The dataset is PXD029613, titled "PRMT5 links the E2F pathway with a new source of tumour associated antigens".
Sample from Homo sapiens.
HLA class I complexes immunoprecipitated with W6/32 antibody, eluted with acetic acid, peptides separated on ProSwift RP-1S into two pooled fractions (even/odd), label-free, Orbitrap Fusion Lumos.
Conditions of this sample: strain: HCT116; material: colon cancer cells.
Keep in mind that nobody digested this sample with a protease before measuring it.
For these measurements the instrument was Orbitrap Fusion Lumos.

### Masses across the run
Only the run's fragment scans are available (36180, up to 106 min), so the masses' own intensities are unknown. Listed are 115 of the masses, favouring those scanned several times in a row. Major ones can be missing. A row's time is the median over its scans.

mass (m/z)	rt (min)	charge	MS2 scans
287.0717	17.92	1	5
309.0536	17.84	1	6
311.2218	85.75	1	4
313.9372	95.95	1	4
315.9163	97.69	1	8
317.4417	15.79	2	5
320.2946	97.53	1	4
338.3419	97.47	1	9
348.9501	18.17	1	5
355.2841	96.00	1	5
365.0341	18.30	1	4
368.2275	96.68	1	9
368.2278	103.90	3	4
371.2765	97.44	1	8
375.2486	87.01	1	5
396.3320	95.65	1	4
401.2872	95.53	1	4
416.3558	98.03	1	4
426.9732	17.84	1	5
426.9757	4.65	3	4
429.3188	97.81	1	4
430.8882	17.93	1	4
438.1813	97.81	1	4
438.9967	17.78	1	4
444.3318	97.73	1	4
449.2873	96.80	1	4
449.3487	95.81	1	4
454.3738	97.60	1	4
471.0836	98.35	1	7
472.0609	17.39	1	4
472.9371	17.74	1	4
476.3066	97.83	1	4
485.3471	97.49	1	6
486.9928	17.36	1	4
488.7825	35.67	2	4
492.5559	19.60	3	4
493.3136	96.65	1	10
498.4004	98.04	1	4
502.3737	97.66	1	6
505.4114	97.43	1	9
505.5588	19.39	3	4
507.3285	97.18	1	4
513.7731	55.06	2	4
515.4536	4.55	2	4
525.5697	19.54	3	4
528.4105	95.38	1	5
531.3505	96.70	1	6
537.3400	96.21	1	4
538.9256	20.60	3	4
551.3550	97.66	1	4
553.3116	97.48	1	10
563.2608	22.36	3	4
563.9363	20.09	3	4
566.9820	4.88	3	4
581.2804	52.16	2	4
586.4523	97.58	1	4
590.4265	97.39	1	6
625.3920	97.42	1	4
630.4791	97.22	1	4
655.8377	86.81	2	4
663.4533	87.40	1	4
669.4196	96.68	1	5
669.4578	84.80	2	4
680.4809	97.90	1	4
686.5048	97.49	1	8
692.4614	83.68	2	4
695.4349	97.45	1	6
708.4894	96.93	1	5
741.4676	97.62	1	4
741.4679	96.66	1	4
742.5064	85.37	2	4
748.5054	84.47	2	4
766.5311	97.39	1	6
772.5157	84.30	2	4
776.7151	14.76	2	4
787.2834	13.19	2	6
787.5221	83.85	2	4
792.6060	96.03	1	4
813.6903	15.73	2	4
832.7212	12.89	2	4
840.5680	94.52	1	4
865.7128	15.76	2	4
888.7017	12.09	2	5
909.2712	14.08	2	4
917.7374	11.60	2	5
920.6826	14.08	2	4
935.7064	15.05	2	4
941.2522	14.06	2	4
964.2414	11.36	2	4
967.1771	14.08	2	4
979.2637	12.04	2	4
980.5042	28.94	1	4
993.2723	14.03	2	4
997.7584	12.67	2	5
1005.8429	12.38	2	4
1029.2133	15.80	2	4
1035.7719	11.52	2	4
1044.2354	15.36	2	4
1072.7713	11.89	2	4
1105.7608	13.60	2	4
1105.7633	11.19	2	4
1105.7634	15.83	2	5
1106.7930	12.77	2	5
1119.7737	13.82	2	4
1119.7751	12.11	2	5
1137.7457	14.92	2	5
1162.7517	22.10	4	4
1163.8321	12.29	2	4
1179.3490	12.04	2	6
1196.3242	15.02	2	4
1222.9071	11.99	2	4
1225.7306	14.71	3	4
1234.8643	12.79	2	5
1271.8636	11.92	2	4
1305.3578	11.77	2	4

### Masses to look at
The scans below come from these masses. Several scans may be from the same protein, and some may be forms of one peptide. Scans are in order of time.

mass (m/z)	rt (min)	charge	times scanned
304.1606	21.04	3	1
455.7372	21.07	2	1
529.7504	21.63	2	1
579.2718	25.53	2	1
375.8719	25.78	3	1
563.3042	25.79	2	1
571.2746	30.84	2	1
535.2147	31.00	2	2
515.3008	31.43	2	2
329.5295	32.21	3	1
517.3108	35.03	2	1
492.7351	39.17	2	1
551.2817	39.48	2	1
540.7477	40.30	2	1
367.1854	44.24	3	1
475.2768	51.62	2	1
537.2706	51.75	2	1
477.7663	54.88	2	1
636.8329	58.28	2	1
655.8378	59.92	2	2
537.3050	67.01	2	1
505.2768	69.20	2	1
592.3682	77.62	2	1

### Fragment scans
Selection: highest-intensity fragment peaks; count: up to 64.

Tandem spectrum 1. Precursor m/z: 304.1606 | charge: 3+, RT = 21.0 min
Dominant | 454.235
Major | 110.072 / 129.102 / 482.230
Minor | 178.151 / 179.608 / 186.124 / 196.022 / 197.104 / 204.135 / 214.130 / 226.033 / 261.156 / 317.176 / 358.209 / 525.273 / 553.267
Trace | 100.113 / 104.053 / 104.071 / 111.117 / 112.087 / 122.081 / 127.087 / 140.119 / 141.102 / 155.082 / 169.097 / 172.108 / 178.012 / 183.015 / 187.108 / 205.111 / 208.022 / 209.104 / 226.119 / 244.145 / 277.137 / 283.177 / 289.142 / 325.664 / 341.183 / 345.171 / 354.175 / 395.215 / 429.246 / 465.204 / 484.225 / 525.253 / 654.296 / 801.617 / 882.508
Peak annotations: y(2) +KG 204.135; y(3) +G 261.156; y(4) +P 358.209; y(4)²⁺ 179.608; y(5) +A 429.246; b(2) +GR 214.130; b(3) +M 345.171; b(4) +H 482.230; b(5) +A 553.267; b(5)²⁺ 277.137; b(6)²⁺ +P 325.664; b(7)²⁺ +G 354.175; y(2)-H2O 186.124; y(2)-NH3 187.108; y(4)-NH3 341.183; b(2)-NH3 197.104; b(4)-NH3 465.204; a(3) 317.176; a(4) 454.235; a(5) 525.273; internal-PG-CO 127.087; internal-AP-CO 141.102; internal-PG 155.082; internal-AP 169.097; internal-HA 209.104; internal-APG 226.119; internal-PGK 283.177; immonium M 104.053; immonium H 110.072; immonium R-NH3 112.087
Call: GRMHAPGKG
Chance of being right: 0.99
Close rivals: nothing close
From: Small ribosomal subunit protein uS15 (RPS13, P62277)

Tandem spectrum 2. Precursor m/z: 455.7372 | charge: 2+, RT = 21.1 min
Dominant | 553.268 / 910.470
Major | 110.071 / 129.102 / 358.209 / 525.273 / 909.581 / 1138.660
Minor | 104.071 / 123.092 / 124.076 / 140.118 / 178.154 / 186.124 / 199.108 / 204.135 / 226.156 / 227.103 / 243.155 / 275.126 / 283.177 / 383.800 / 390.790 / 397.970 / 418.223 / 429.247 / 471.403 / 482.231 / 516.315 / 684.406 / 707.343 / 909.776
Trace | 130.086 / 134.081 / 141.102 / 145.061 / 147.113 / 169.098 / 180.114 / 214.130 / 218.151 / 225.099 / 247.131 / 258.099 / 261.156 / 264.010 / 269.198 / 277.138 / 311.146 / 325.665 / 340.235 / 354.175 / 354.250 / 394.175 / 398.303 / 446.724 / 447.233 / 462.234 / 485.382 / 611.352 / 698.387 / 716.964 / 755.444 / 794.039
Same neutral mass as scan 1, at another charge and at about the same time. The peaks in common include that scan's b(5), b(5)²⁺, b(6)²⁺, b(7)²⁺, y(2), y(3), y(4) and y(5).
Peak annotations: y(2) +KG 204.135; y(3) +G 261.156; y(4) +P 358.209; y(5) +A 429.247; b(2) +GR 214.130; b(4) +MH 482.231; b(5) +A 553.268; b(5)²⁺ 277.138; b(6)²⁺ +P 325.665; b(7) +G 707.343; b(7)²⁺ 354.175; b(8)²⁺ +K 418.223; y(2)-H2O 186.124; a(5) 525.273; parent 910.470; internal-PGK 283.177; immonium H 110.071
Call: GRMHAPGKG
Chance of being right: 0.99
Close rivals: nothing close
From: Small ribosomal subunit protein uS15 (RPS13, P62277)

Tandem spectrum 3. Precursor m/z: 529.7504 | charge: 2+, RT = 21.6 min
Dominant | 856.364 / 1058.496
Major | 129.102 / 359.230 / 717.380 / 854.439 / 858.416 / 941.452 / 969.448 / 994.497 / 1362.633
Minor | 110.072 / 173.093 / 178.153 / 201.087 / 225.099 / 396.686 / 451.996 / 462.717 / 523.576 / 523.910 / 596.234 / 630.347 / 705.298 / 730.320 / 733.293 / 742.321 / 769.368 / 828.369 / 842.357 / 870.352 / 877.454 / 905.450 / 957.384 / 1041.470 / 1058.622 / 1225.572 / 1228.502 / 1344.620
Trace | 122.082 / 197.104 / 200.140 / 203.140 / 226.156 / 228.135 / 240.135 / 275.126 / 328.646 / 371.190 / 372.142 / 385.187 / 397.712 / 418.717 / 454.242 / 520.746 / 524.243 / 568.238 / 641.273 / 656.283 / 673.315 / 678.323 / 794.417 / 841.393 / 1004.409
Peak annotations: y(2) +LA 203.140; y(4) +HN 454.242; y(6) +EM[+15.9949] 730.320; y(7) +K 858.416; b(2) +AE 201.087; b(6) 742.321; b(7) +N 856.364; b(8) +L 969.448; y(7)-CH4SO 794.417; y(7)-NH3 841.393; b(6)-CH4SO 678.323; b(8)-CH4SO 905.450; a(2) 173.093; a(7) 828.369; a(8) 941.452; parent-H2O²⁺ 520.746; parent 1058.496; immonium H 110.072
Call: AEKEM[+15.9949]HNLA
Chance of being right: 0.99
Close rivals: nothing close
From: Serine/threonine-protein kinase RIO3 (RIOK3, O14730)

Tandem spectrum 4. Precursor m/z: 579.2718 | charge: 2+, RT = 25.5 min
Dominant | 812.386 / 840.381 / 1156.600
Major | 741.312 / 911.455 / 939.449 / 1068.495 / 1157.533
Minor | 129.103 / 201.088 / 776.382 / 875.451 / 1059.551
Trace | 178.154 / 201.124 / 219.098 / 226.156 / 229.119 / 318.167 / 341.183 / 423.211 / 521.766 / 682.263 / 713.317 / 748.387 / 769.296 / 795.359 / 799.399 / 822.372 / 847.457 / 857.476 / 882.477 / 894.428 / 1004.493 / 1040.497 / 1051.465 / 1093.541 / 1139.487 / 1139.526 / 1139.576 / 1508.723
Peak annotations: y(2) +EA 219.098; y(3) +V 318.167; b(3) +REH 423.211; b(6) +M[+15.9949]GN 741.312; b(7) +V 840.381; b(8) +V 939.449; b(9) +E 1068.495; y(2)-H2O 201.088; b(7)-CH4SO 776.382; b(7)-H2O 822.372; b(8)-CH4SO 875.451; b(9)-CH4SO 1004.493; b(9)-NH3 1051.465; a(6) 713.317; a(7) 812.386; a(8) 911.455; a(9) 1040.497; parent 1157.533; internal-VE-CO 201.124; internal-VE 229.119
Call: REHM[+15.9949]GNVVEA
Chance of being right: 0.99
Close rivals: nothing close
From: Huntingtin-interacting protein K (HYPK, Q9NX55)

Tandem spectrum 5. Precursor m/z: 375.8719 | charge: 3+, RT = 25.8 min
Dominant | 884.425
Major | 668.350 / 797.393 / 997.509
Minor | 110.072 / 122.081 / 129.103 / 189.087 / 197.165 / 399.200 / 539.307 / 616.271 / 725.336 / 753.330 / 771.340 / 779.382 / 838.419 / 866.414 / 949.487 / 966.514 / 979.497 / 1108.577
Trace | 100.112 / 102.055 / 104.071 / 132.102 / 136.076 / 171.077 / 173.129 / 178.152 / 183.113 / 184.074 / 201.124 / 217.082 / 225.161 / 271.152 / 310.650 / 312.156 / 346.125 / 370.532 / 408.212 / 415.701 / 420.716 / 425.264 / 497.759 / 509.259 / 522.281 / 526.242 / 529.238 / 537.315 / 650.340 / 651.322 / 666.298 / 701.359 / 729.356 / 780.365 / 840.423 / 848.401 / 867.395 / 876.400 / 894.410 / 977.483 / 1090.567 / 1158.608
Peak annotations: y(1) +L 132.102; y(3) +RH 425.264; y(4) +N 539.307; y(5) +E 668.350; y(6) +E 797.393; y(6)²⁺ 399.200; y(7) +S 884.425; y(8) +L 997.509; b(8)²⁺ 497.759; y(4)-NH3 522.281; y(5)-H2O 650.340; y(5)-NH3 651.322; y(6)-H2O 779.382; y(6)-NH3 780.365; y(7)-H2O 866.414; y(7)-NH3 867.395; y(8)-H2O 979.497; b(2)-NH3 225.161; b(7)-NH3 840.423; b(7)-NH3²⁺ 420.716; b(8)-NH3 977.483; internal-LS-CO 173.129; internal-LS-H2O 183.113; internal-SE-CO 189.087; internal-LS 201.124; internal-SE 217.082; internal-NR 271.152; internal-SEE 346.125; internal-NRH 408.212; internal-EENR 529.238; immonium E 102.055; immonium H 110.072
Call: KLSEENRHL
Chance of being right: 0.99
Close rivals: nothing close
From: Vesicle-associated membrane protein-associated protein A (VAPA, Q9P0L0)

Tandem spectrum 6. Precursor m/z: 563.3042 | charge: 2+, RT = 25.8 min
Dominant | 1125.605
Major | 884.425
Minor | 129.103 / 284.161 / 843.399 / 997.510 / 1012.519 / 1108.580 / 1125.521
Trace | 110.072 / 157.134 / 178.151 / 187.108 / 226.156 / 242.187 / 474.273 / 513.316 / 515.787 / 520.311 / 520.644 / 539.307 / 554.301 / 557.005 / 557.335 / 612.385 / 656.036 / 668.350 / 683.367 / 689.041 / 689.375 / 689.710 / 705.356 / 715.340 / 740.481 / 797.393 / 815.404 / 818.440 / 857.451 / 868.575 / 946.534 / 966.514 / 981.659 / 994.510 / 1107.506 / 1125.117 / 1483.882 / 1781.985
The same neutral mass as scan 5, in a different charge state and at about the same time. Shared peaks include that scan's y(4), y(5), y(6), y(7) and y(8).
Peak annotations: y(4) 539.307; y(5) +E 668.350; y(6) +E 797.393; y(7) +S 884.425; y(8) +L 997.510; b(2) +KL 242.187; b(7) 857.451; b(8) +H 994.510; a(8) 966.514; parent-H2O²⁺ 554.301; parent 1125.605; immonium H 110.072
Call: KLSEENRHL
Chance of being right: 0.99
Close rivals: nothing close
From: Vesicle-associated membrane protein-associated protein A (VAPA, Q9P0L0)

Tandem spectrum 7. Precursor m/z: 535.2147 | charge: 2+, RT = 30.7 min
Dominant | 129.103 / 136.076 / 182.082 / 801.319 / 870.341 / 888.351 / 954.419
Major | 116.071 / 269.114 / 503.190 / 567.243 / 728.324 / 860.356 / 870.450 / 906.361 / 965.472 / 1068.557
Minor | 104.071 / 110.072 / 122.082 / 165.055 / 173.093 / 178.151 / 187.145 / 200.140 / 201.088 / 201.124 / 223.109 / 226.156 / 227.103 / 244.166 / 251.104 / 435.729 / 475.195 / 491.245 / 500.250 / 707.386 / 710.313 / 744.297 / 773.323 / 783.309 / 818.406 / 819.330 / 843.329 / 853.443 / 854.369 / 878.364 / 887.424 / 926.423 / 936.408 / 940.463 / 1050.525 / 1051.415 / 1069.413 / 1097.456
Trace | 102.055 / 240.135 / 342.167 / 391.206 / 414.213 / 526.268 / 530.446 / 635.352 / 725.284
Peak annotations: y(1) +Y 182.082; y(2) +S 269.114; y(6) 567.243; y(8) +DH 819.330; y(9) +S 906.361; b(2) +YS 251.104; b(4) +DH 503.190; b(7) +PSG 744.297; b(8) +G 801.319; b(9) +S 888.351; b(8)-H2O 783.309; b(9)-H2O 870.341; a(2) 223.109; a(4) 475.195; a(8) 773.323; a(9) 860.356; immonium H 110.072; immonium Y 136.076
Call: YSDHPSGGSY
Chance of being right: 0.99
Close rivals: nothing close
From: RNA-binding motif protein, X chromosome (RBMX, P38159) (or a close relative)

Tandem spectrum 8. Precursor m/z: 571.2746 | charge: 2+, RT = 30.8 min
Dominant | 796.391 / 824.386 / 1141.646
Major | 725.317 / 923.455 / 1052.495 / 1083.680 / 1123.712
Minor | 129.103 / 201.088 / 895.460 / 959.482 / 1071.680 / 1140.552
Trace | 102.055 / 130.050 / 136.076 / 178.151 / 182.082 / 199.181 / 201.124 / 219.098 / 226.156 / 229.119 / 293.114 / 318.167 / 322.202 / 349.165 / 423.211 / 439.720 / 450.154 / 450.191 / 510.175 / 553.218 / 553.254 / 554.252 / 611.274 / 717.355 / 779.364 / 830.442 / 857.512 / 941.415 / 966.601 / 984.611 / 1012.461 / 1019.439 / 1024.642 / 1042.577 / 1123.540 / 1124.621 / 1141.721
Relative to scan 4, the neutral mass is about 15.99 Da lighter. The peaks in common include scan 4's b(3), y(2) and y(3). Moved by the same mass: scan 4's b(6) to 725.317, b(7) to 824.386, b(8) to 923.455, b(9) to 1052.495.
Peak annotations: y(2) +EA 219.098; y(3) +V 318.167; b(3) +REH 423.211; b(4) +M 554.252; b(5) +G 611.274; b(6) +N 725.317; b(7) +V 824.386; b(8) +V 923.455; b(9) +E 1052.495; y(2)-H2O 201.088; a(7) 796.391; a(8) 895.460; internal-VE-CO 201.124; internal-VE 229.119; immonium E 102.055
Call: REHMGNVVEA
Chance of being right: 0.99
Close rivals: nothing close
From: Huntingtin-interacting protein K (HYPK, Q9NX55)
Likely interfering peptide: KTERSDLEY [z=2] - y(1) 182.082; b(6) 717.355; b(7) 830.442; b(8) 959.482; y(8) 1012.461

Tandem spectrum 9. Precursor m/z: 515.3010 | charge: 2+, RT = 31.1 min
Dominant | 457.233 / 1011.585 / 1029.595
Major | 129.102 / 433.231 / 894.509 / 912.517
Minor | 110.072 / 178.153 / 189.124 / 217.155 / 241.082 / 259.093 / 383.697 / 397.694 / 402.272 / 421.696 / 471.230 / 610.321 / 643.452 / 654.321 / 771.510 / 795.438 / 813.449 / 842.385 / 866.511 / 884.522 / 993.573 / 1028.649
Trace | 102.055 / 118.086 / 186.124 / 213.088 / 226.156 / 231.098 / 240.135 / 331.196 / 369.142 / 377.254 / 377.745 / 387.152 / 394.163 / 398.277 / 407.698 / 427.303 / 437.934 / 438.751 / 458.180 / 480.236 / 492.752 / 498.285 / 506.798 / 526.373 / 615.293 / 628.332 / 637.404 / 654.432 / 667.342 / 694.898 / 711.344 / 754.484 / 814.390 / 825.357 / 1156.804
Peak annotations: y(1) +V 118.086; y(2) +V 217.155; y(4) +GK 402.272; y(6) +KI 643.452; y(7) +Q 771.510; b(2) +EE 259.093; b(3) +Q 387.152; b(5) +KI 628.332; b(7) +GK 813.449; b(8) +V 912.517; y(7)-NH3 754.484; y(7)-NH3²⁺ 377.745; b(2)-H2O 241.082; b(3)-H2O 369.142; b(5)-H2O 610.321; b(6)-H2O 667.342; b(7)-H2O 795.438; b(8)-H2O 894.509; a(1) 102.055; a(2) 231.098; a(8) 884.522; parent 1029.595; internal-IGKV 398.277; internal-KIGK 427.303
Call: EEQKIGKVV
Chance of being right: 0.99
Close rivals: nothing close
From: DNA repair protein complementing XP-A cells (XPA, P23025)

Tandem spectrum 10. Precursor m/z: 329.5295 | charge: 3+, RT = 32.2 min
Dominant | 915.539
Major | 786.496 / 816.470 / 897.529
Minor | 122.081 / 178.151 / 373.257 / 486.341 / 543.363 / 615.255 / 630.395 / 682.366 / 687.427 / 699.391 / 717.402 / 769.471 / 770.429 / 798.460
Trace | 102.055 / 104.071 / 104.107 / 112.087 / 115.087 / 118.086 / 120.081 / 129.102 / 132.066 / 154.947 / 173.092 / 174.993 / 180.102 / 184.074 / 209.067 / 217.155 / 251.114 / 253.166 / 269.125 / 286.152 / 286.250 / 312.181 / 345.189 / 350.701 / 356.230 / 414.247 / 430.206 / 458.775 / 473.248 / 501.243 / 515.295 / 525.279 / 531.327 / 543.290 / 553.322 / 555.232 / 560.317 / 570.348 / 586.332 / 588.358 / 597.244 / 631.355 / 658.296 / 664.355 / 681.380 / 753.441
Peak annotations: y(1) +V 118.086; y(2) +V 217.155; y(3) +R 373.257; y(4) +L 486.341; y(5) +G 543.363; y(6) +S 630.395; y(7) +R 786.496; y(8) +E 915.539; b(5) 501.243; b(7) +LR 770.429; y(3)-NH3 356.230; y(7)-NH3 769.471; y(8)-H2O 897.529; a(2) 173.092; a(5) 473.248; internal-ER 286.152; internal-RSGL 414.247; internal-ERSG 430.206; immonium E 102.055; immonium R-NH3 112.087
Call: AERSGLRVV
Chance of being right: 0.99
Close rivals: nothing close
From: Sepiapterin reductase (SPR, P35270)

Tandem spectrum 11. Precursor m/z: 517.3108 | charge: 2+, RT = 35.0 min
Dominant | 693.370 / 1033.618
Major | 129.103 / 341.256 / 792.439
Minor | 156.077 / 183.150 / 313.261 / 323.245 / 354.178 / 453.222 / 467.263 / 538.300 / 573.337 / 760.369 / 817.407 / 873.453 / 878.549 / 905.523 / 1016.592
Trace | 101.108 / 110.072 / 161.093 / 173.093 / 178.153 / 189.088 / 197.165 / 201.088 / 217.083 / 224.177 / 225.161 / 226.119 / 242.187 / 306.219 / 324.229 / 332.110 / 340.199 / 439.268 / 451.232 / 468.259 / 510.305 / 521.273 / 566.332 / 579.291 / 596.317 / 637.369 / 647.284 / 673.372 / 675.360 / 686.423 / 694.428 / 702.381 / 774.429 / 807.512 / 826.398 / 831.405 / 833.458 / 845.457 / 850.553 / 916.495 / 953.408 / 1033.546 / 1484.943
Peak annotations: y(1) +H 156.077; y(3) +LA 340.199; y(4) +Q 468.259; y(5) +Q 596.317; y(6) +P 693.370; y(7) +V 792.439; y(8) +L 905.523; b(2) +KL 242.187; b(3) +V 341.256; b(6) +PQQ 694.428; b(7) +L 807.512; b(8) +A 878.549; y(4)-NH3 451.232; y(4)-NH3²⁺ 226.119; y(5)-NH3 579.291; b(2)-H2O 224.177; b(2)-NH3 225.161; b(3)-H2O 323.245; b(3)-NH3 324.229; a(1) 101.108; a(3) 313.261; a(8) 850.553; parent 1033.618; internal-PQQ 354.178; internal-PQQL 467.263; internal-PQQLA 538.300; immonium H 110.072
Call: KLVPQQLAH
Chance of being right: 0.99
Close rivals: nothing close
From: Cytochrome c oxidase subunit 5B, mitochondrial (COX5B, P10606)

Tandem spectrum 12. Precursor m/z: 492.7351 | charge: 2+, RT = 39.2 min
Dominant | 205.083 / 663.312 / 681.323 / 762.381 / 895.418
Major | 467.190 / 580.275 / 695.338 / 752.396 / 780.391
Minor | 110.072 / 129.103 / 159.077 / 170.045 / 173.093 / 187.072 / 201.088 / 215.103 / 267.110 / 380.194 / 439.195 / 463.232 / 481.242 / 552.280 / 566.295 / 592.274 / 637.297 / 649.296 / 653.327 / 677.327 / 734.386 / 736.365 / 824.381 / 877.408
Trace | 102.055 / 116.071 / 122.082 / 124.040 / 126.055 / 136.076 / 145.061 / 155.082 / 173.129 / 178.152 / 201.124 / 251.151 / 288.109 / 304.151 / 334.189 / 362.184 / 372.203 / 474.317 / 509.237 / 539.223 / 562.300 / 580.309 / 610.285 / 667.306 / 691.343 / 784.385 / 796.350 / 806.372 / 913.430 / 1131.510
Peak annotations: y(2) +DA 205.083; y(3) +V 304.151; y(7) 784.385; y(8) +E 913.430; b(2) +AE 201.088; b(4) +EH 467.190; b(5) +L 580.275; b(6) +T 681.323; b(7) +V 780.391; b(8) +D 895.418; y(2)-H2O 187.072; b(6)-H2O 663.312; b(7)-H2O 762.381; b(8)-H2O 877.408; a(2) 173.093; a(4) 439.195; a(5) 552.280; a(6) 653.327; a(7) 752.396; internal-TV-CO 173.129; internal-TV 201.124; internal-VD 215.103; internal-HL 251.151; internal-EH 267.110; internal-EHL-H2O 362.184; internal-EHL 380.194; internal-EHLT 481.242; internal-EEHL 509.237; immonium E 102.055; immonium H 110.072
Call: AEEHLTVDA
Chance of being right: 0.99
Close rivals: nothing close
From: ADP-sugar pyrophosphatase (NUDT5, Q9UKK9)

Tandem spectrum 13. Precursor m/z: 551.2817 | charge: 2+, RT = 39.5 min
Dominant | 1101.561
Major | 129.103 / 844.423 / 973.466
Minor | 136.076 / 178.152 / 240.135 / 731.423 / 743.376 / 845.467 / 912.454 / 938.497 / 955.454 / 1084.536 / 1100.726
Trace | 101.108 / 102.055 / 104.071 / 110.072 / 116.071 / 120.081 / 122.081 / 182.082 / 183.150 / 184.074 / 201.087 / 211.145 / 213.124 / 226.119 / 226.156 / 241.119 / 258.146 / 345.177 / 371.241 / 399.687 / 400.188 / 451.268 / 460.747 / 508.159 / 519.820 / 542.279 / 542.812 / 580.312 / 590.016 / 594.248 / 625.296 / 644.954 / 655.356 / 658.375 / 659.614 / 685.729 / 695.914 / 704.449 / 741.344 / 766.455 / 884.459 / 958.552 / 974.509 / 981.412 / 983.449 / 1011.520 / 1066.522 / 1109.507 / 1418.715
Peak annotations: y(1) +Y 182.082; y(3) +LR 451.268; y(4) +E 580.312; y(5) +Y 743.376; y(6) +T 844.423; y(7) +E 973.466; b(2) +KE 258.146; b(7)²⁺ 460.747; y(7)-H2O 955.454; b(2)-H2O 240.135; b(2)-NH3 241.119; a(1) 101.108; parent-H2O²⁺ 542.279; parent 1101.561; immonium E 102.055; immonium Y 136.076
Call: KETYELRY
Chance of being right: 0.99
Close rivals: nothing close
From: Ribosomal protein eL22-like (RPL22L1, Q6P5R6)

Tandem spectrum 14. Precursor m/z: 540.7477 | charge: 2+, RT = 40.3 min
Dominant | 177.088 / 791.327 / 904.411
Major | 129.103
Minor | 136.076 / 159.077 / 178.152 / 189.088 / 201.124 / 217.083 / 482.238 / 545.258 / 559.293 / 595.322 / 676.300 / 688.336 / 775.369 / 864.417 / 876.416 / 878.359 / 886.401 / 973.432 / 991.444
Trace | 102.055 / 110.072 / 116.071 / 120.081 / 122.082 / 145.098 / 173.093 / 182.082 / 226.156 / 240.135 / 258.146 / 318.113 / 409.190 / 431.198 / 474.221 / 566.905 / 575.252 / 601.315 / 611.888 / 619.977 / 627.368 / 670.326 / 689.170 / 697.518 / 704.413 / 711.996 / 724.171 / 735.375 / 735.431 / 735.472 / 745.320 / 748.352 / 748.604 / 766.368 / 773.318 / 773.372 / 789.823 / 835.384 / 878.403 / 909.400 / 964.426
Peak annotations: y(2) +SA 177.088; y(7) 735.375; y(8) +E 864.417; b(2) +SE 217.083; b(4) +EK 474.221; b(5) +A 545.258; b(6) +M 676.300; b(7) +D 791.327; b(8) +I 904.411; b(9) +S 991.444; y(2)-H2O 159.077; b(7)-H2O 773.318; b(8)-H2O 886.401; b(9)-H2O 973.432; a(2) 189.088; a(8) 876.416; internal-IS 201.124; internal-EK-H2O 240.135; internal-EK 258.146; internal-AMD 318.113; internal-AMDI 431.198; immonium E 102.055
Call: SEEKAMDISA
Chance of being right: 0.99
Close rivals: nothing close
From: Centrosomal protein of 170 kDa (CEP170, Q5SW79)

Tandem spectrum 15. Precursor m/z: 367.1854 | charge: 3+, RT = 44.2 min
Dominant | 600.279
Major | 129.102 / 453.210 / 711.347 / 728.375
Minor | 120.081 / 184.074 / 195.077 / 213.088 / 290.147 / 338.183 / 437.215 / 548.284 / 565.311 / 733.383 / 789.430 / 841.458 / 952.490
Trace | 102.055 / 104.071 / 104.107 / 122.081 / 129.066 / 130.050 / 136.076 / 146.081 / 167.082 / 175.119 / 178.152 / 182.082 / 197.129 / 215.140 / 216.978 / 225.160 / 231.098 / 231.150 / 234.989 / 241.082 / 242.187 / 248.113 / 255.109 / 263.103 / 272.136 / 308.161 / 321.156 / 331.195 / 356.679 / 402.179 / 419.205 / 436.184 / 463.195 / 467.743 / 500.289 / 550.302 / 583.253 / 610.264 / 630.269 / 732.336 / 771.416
Peak annotations: y(1) +Y 182.082; y(2) +R 338.183; y(3) +D 453.210; y(4) +F 600.279; y(5) +K 728.375; y(6) +L 841.458; y(2)-NH3 321.156; y(3)-NH3 436.184; y(4)-NH3 583.253; y(5)-NH3 711.347; y(7)-H2O 952.490; b(2)-H2O 241.082; a(1) 102.055; a(2) 231.098; internal-LK 242.187; internal-FD 263.103; internal-DR 272.136; internal-FDR 419.205; immonium F 120.081; immonium Y 136.076
Call: EELKFDRY
Chance of being right: 0.99
Close rivals: nothing close
From: Protein HTATIP2 (HTATIP2, Q9BUP3)

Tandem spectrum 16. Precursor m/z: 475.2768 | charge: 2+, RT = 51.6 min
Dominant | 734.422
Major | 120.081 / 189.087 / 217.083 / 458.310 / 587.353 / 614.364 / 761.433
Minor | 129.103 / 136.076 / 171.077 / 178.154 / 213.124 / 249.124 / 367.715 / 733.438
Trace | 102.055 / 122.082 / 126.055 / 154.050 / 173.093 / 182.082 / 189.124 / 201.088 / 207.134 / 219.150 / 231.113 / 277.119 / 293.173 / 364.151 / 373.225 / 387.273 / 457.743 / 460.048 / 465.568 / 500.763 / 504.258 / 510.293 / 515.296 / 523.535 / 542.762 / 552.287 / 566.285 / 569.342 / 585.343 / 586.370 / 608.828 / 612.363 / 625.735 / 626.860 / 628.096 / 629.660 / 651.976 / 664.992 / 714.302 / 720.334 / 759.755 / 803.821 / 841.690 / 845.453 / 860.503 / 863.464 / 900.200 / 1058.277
Peak annotations: nothing assigned
Call: no confident match

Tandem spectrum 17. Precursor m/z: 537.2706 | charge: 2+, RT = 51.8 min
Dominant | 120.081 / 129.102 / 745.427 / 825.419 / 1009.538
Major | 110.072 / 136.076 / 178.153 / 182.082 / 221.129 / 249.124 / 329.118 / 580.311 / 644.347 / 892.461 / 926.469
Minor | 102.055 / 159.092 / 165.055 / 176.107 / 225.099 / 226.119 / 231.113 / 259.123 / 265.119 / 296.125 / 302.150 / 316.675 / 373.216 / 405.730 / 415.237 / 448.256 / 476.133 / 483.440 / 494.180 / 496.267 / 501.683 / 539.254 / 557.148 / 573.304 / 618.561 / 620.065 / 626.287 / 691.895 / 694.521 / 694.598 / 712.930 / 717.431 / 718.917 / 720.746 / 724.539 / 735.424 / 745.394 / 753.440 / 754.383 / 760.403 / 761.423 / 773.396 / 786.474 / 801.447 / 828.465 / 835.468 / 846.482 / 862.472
Peak annotations: y(1) +Y 182.082; y(2) +M[+15.9949] 329.118; y(4) +PL 539.254; y(5) +S 626.287; y(6) +K 754.383; y(7) +A 825.419; y(8) +T 926.469; b(2) +FT 249.124; b(4) +AK 448.256; b(6)²⁺ +SP 316.675; b(7) +L 745.427; b(7)²⁺ 373.216; b(8) +M[+15.9949] 892.461; y(2)-CH4SO 265.119; y(7)-CH4SO 761.423; y(8)-CH4SO 862.472; b(2)-H2O 231.113; b(3)-H2O 302.150; b(8)-CH4SO 828.465; a(2) 221.129; a(7) 717.431; immonium F 120.081; immonium Y 136.076
Call: FTAKSPLM[+15.9949]Y
Chance of being right: 0.99
Close rivals: nothing close
From: Glutathione S-transferase LANCL1 (LANCL1, O43813)

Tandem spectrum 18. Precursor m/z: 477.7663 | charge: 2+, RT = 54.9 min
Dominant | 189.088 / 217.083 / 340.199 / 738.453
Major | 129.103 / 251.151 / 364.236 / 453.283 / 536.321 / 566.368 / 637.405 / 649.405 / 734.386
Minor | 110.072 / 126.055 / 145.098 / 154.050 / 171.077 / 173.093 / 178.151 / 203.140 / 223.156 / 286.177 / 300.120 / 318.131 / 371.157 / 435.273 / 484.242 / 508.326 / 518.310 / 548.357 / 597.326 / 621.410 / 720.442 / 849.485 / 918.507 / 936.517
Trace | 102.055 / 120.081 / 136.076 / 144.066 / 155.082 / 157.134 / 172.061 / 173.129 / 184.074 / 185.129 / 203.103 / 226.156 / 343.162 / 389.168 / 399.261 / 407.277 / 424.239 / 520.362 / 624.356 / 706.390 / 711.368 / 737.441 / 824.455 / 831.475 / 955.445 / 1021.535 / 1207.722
Peak annotations: y(2) +IA 203.140; y(3) +H 340.199; y(4) +I 453.283; y(5) +L 566.368; y(6) +A 637.405; y(7) +T 738.453; b(2) +SE 217.083; b(3) +T 318.131; b(4) +A 389.168; y(2)-H2O 185.129; y(4)-H2O 435.273; y(7)-H2O 720.442; y(8)-H2O 849.485; b(3)-H2O 300.120; b(4)-H2O 371.157; b(5)-H2O 484.242; b(6)-H2O 597.326; b(7)-H2O 734.386; b(8)-H2O²⁺ 424.239; a(2) 189.088; internal-TA-CO 145.098; internal-TA-H2O 155.082; internal-TA 173.093; internal-IH-CO 223.156; internal-IH 251.151; internal-TAL 286.177; internal-LIH 364.236; internal-TALI 399.261; immonium E 102.055; immonium H 110.072
Call: SETALIHIA
Chance of being right: 0.99
Close rivals: nothing close
From: Protein broad-minded (TBC1D32, Q96NH3)

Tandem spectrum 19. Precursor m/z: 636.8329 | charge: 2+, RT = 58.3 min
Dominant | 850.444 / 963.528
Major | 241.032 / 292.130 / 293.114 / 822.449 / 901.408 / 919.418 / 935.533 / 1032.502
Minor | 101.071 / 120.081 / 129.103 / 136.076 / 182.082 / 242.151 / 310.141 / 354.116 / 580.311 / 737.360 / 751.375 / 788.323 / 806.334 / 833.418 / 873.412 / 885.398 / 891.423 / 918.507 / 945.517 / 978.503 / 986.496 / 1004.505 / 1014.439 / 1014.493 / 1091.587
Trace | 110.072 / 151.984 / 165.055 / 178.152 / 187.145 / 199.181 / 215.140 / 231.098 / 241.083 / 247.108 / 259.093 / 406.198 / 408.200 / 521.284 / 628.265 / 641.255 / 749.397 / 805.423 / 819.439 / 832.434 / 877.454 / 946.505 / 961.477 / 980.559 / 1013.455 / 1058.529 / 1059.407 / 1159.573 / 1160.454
Peak annotations: y(1) +Y 182.082; y(2) +Q 310.141; y(9) 1058.529; y(10) +T 1159.573; b(2) +LT 215.140; b(5) +DIH 580.311; b(7) +GN 751.375; b(8) +V 850.444; b(9) +L 963.528; b(10) +Q 1091.587; y(2)-H2O 292.130; y(2)-NH3 293.114; y(3)-NH3 406.198; b(8)-H2O 832.434; b(8)-NH3 833.418; b(9)-H2O 945.517; b(9)-NH3 946.505; a(2) 187.145; a(8) 822.449; a(9) 935.533; internal-LQ 242.151; internal-HGNV 408.200; immonium Q 101.071; immonium H 110.072; immonium Y 136.076
Call: LTDIHGNVLQY
Chance of being right: 0.99
Close rivals: nothing close
From: 3'(2'),5'-bisphosphate nucleotidase 1 (BPNT1, O95861)

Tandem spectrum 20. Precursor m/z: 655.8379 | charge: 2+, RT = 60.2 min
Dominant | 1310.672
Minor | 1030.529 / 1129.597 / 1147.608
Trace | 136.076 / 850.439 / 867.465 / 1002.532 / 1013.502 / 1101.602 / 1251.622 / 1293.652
Peak annotations: b(6) 867.465; b(7) +Y 1030.529; b(8) +V 1129.597; b(6)-NH3 850.439; b(7)-NH3 1013.502; a(7) 1002.532; a(8) 1101.602; parent 1310.672; immonium Y 136.076
Call: RRFFPYYVY
Chance of being right: 0.90
Close rivals: nothing close
From: Proteasome subunit beta type-1 (PSMB1, P20618)

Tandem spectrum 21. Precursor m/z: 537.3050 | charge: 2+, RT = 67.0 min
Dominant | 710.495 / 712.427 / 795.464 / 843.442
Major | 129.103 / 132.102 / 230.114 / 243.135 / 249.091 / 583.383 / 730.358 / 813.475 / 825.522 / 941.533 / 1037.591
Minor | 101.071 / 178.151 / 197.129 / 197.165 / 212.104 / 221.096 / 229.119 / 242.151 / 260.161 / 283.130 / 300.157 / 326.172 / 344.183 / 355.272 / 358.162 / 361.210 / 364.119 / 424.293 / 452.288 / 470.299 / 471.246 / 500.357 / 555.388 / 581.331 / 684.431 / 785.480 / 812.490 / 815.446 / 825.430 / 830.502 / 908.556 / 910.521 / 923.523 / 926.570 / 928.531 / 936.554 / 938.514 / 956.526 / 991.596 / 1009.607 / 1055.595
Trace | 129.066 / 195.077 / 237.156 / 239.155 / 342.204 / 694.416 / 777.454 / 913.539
Peak annotations: y(4) 500.357; y(6) +PI 710.495; y(7) +D 825.522; y(8) +T 926.570; b(2) +M[+15.9949]T 249.091; b(3) +D 364.119; b(6) +PIR 730.358; b(7) +I 843.442; b(8) +L 956.526; y(8)-H2O 908.556; b(7)-H2O 825.430; b(8)-H2O 938.514; a(2) 221.096; a(7) 815.446; a(8) 928.531; internal-DPI 326.172
Call: M[+15.9949]TDPIRILV
Chance of being right: 0.99
Close rivals: nothing close
From: Eukaryotic initiation factor 4A-III (EIF4A3, P38919)

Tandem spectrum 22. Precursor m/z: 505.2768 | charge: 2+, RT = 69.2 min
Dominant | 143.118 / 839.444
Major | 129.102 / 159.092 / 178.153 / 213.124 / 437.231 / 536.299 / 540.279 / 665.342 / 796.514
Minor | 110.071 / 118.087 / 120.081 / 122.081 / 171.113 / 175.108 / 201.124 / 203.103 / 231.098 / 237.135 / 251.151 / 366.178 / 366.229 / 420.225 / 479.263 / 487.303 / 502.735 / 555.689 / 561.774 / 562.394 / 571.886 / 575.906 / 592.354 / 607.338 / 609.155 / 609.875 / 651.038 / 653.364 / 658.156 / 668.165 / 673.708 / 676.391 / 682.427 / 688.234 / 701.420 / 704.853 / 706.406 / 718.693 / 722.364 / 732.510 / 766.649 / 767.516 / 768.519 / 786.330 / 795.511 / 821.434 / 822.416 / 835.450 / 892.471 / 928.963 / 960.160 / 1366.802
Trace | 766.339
Peak annotations: y(1) +V 118.087; y(2) +G 175.108; y(5) +HVE 540.279; y(6) +L 653.364; y(7) +W 839.444; y(7)²⁺ 420.225; b(2) +GI 171.113; b(5) +WLH 607.338; b(6) +V 706.406; b(7) +E 835.450; b(8) +G 892.471; y(7)-H2O 821.434; a(2) 143.118; internal-HV 237.135; internal-LH 251.151; internal-HVE 366.178; internal-WLH 437.231; internal-LHVE 479.263; internal-WLHV 536.299; immonium H 110.071; immonium W 159.092
Call: GIWLHVEGV
Chance of being right: 0.99
Close rivals: nothing close
From: Pyridoxal-dependent decarboxylase domain-containing protein 1 (PDXDC1, Q6P996) (or a close relative)

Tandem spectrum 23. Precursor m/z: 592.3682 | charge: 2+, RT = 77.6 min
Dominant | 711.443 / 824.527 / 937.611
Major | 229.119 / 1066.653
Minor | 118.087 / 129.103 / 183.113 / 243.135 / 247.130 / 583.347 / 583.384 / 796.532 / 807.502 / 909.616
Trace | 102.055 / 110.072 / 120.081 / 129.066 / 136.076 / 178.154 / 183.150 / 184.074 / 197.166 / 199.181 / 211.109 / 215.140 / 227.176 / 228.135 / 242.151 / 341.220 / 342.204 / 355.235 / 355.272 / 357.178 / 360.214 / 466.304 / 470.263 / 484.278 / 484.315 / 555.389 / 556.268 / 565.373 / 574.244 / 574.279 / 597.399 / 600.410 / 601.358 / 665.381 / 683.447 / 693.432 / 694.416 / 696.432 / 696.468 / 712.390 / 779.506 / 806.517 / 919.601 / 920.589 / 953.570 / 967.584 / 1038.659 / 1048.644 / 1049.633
Peak annotations: y(1) +V 118.087; y(2) +E 247.130; y(3) +L 360.214; y(5) +QI 601.358; b(3) +KLL 355.272; b(4) +E 484.315; b(5) +V 583.384; b(6) +Q 711.443; b(7) +I 824.527; b(8) +L 937.611; b(9) +E 1066.653; y(2)-H2O 229.119; y(3)-H2O 342.204; y(5)-H2O 583.347; b(4)-H2O 466.304; b(5)-H2O 565.373; b(6)-H2O 693.432; b(6)-NH3 694.416; b(7)-H2O 806.517; b(7)-NH3 807.502; b(8)-H2O 919.601; b(8)-NH3 920.589; b(9)-H2O 1048.644; b(9)-NH3 1049.633; a(5) 555.389; a(6) 683.447; a(7) 796.532; a(8) 909.616; a(9) 1038.659; internal-LL-CO 199.181; internal-LE-CO 215.140; internal-LL 227.176; internal-VQ 228.135; internal-QI 242.151; internal-LE 243.135; internal-VQI 341.220; internal-QIL 355.235; internal-EVQ 357.178; internal-LEVQ 470.263; internal-QILE 484.278; immonium E 102.055
Call: KLLEVQILEV
Chance of being right: 0.99
Close rivals: nothing close
From: GRIP and coiled-coil domain-containing protein 2 (GCC2, Q8IWJ2)

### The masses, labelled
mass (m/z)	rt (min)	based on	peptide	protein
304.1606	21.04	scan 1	GRMHAPGKG	RPS13
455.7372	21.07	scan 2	GRMHAPGKG	RPS13
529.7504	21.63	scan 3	AEKEM[+15.9949]HNLA	RIOK3
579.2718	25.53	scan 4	REHM[+15.9949]GNVVEA	HYPK
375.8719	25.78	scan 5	KLSEENRHL	VAPA
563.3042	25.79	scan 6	KLSEENRHL	VAPA
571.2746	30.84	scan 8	REHMGNVVEA	HYPK
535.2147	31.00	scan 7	YSDHPSGGSY	RBMX (or a close relative)
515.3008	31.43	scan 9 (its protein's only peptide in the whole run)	EEQKIGKVV	XPA (rests on one peptide)
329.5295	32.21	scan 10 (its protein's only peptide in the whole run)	AERSGLRVV	SPR (rests on one peptide)
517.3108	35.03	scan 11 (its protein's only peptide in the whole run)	KLVPQQLAH	COX5B (rests on one peptide)
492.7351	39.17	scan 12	AEEHLTVDA	NUDT5
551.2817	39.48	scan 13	KETYELRY	RPL22L1
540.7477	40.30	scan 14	SEEKAMDISA	CEP170
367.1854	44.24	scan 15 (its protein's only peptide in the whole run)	EELKFDRY	HTATIP2 (rests on one peptide)
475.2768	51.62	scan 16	unknown	-
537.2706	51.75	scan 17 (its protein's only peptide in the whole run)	FTAKSPLM[+15.9949]Y	LANCL1 (rests on one peptide)
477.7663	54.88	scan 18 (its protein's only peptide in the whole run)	SETALIHIA	TBC1D32 (rests on one peptide)
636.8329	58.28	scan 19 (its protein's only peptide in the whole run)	LTDIHGNVLQY	BPNT1 (rests on one peptide)
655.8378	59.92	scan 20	RRFFPYYVY	PSMB1
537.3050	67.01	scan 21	M[+15.9949]TDPIRILV	EIF4A3
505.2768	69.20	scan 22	GIWLHVEGV	PDXDC1 (or a close relative)
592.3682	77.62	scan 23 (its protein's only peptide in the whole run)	KLLEVQILEV	GCC2 (rests on one peptide)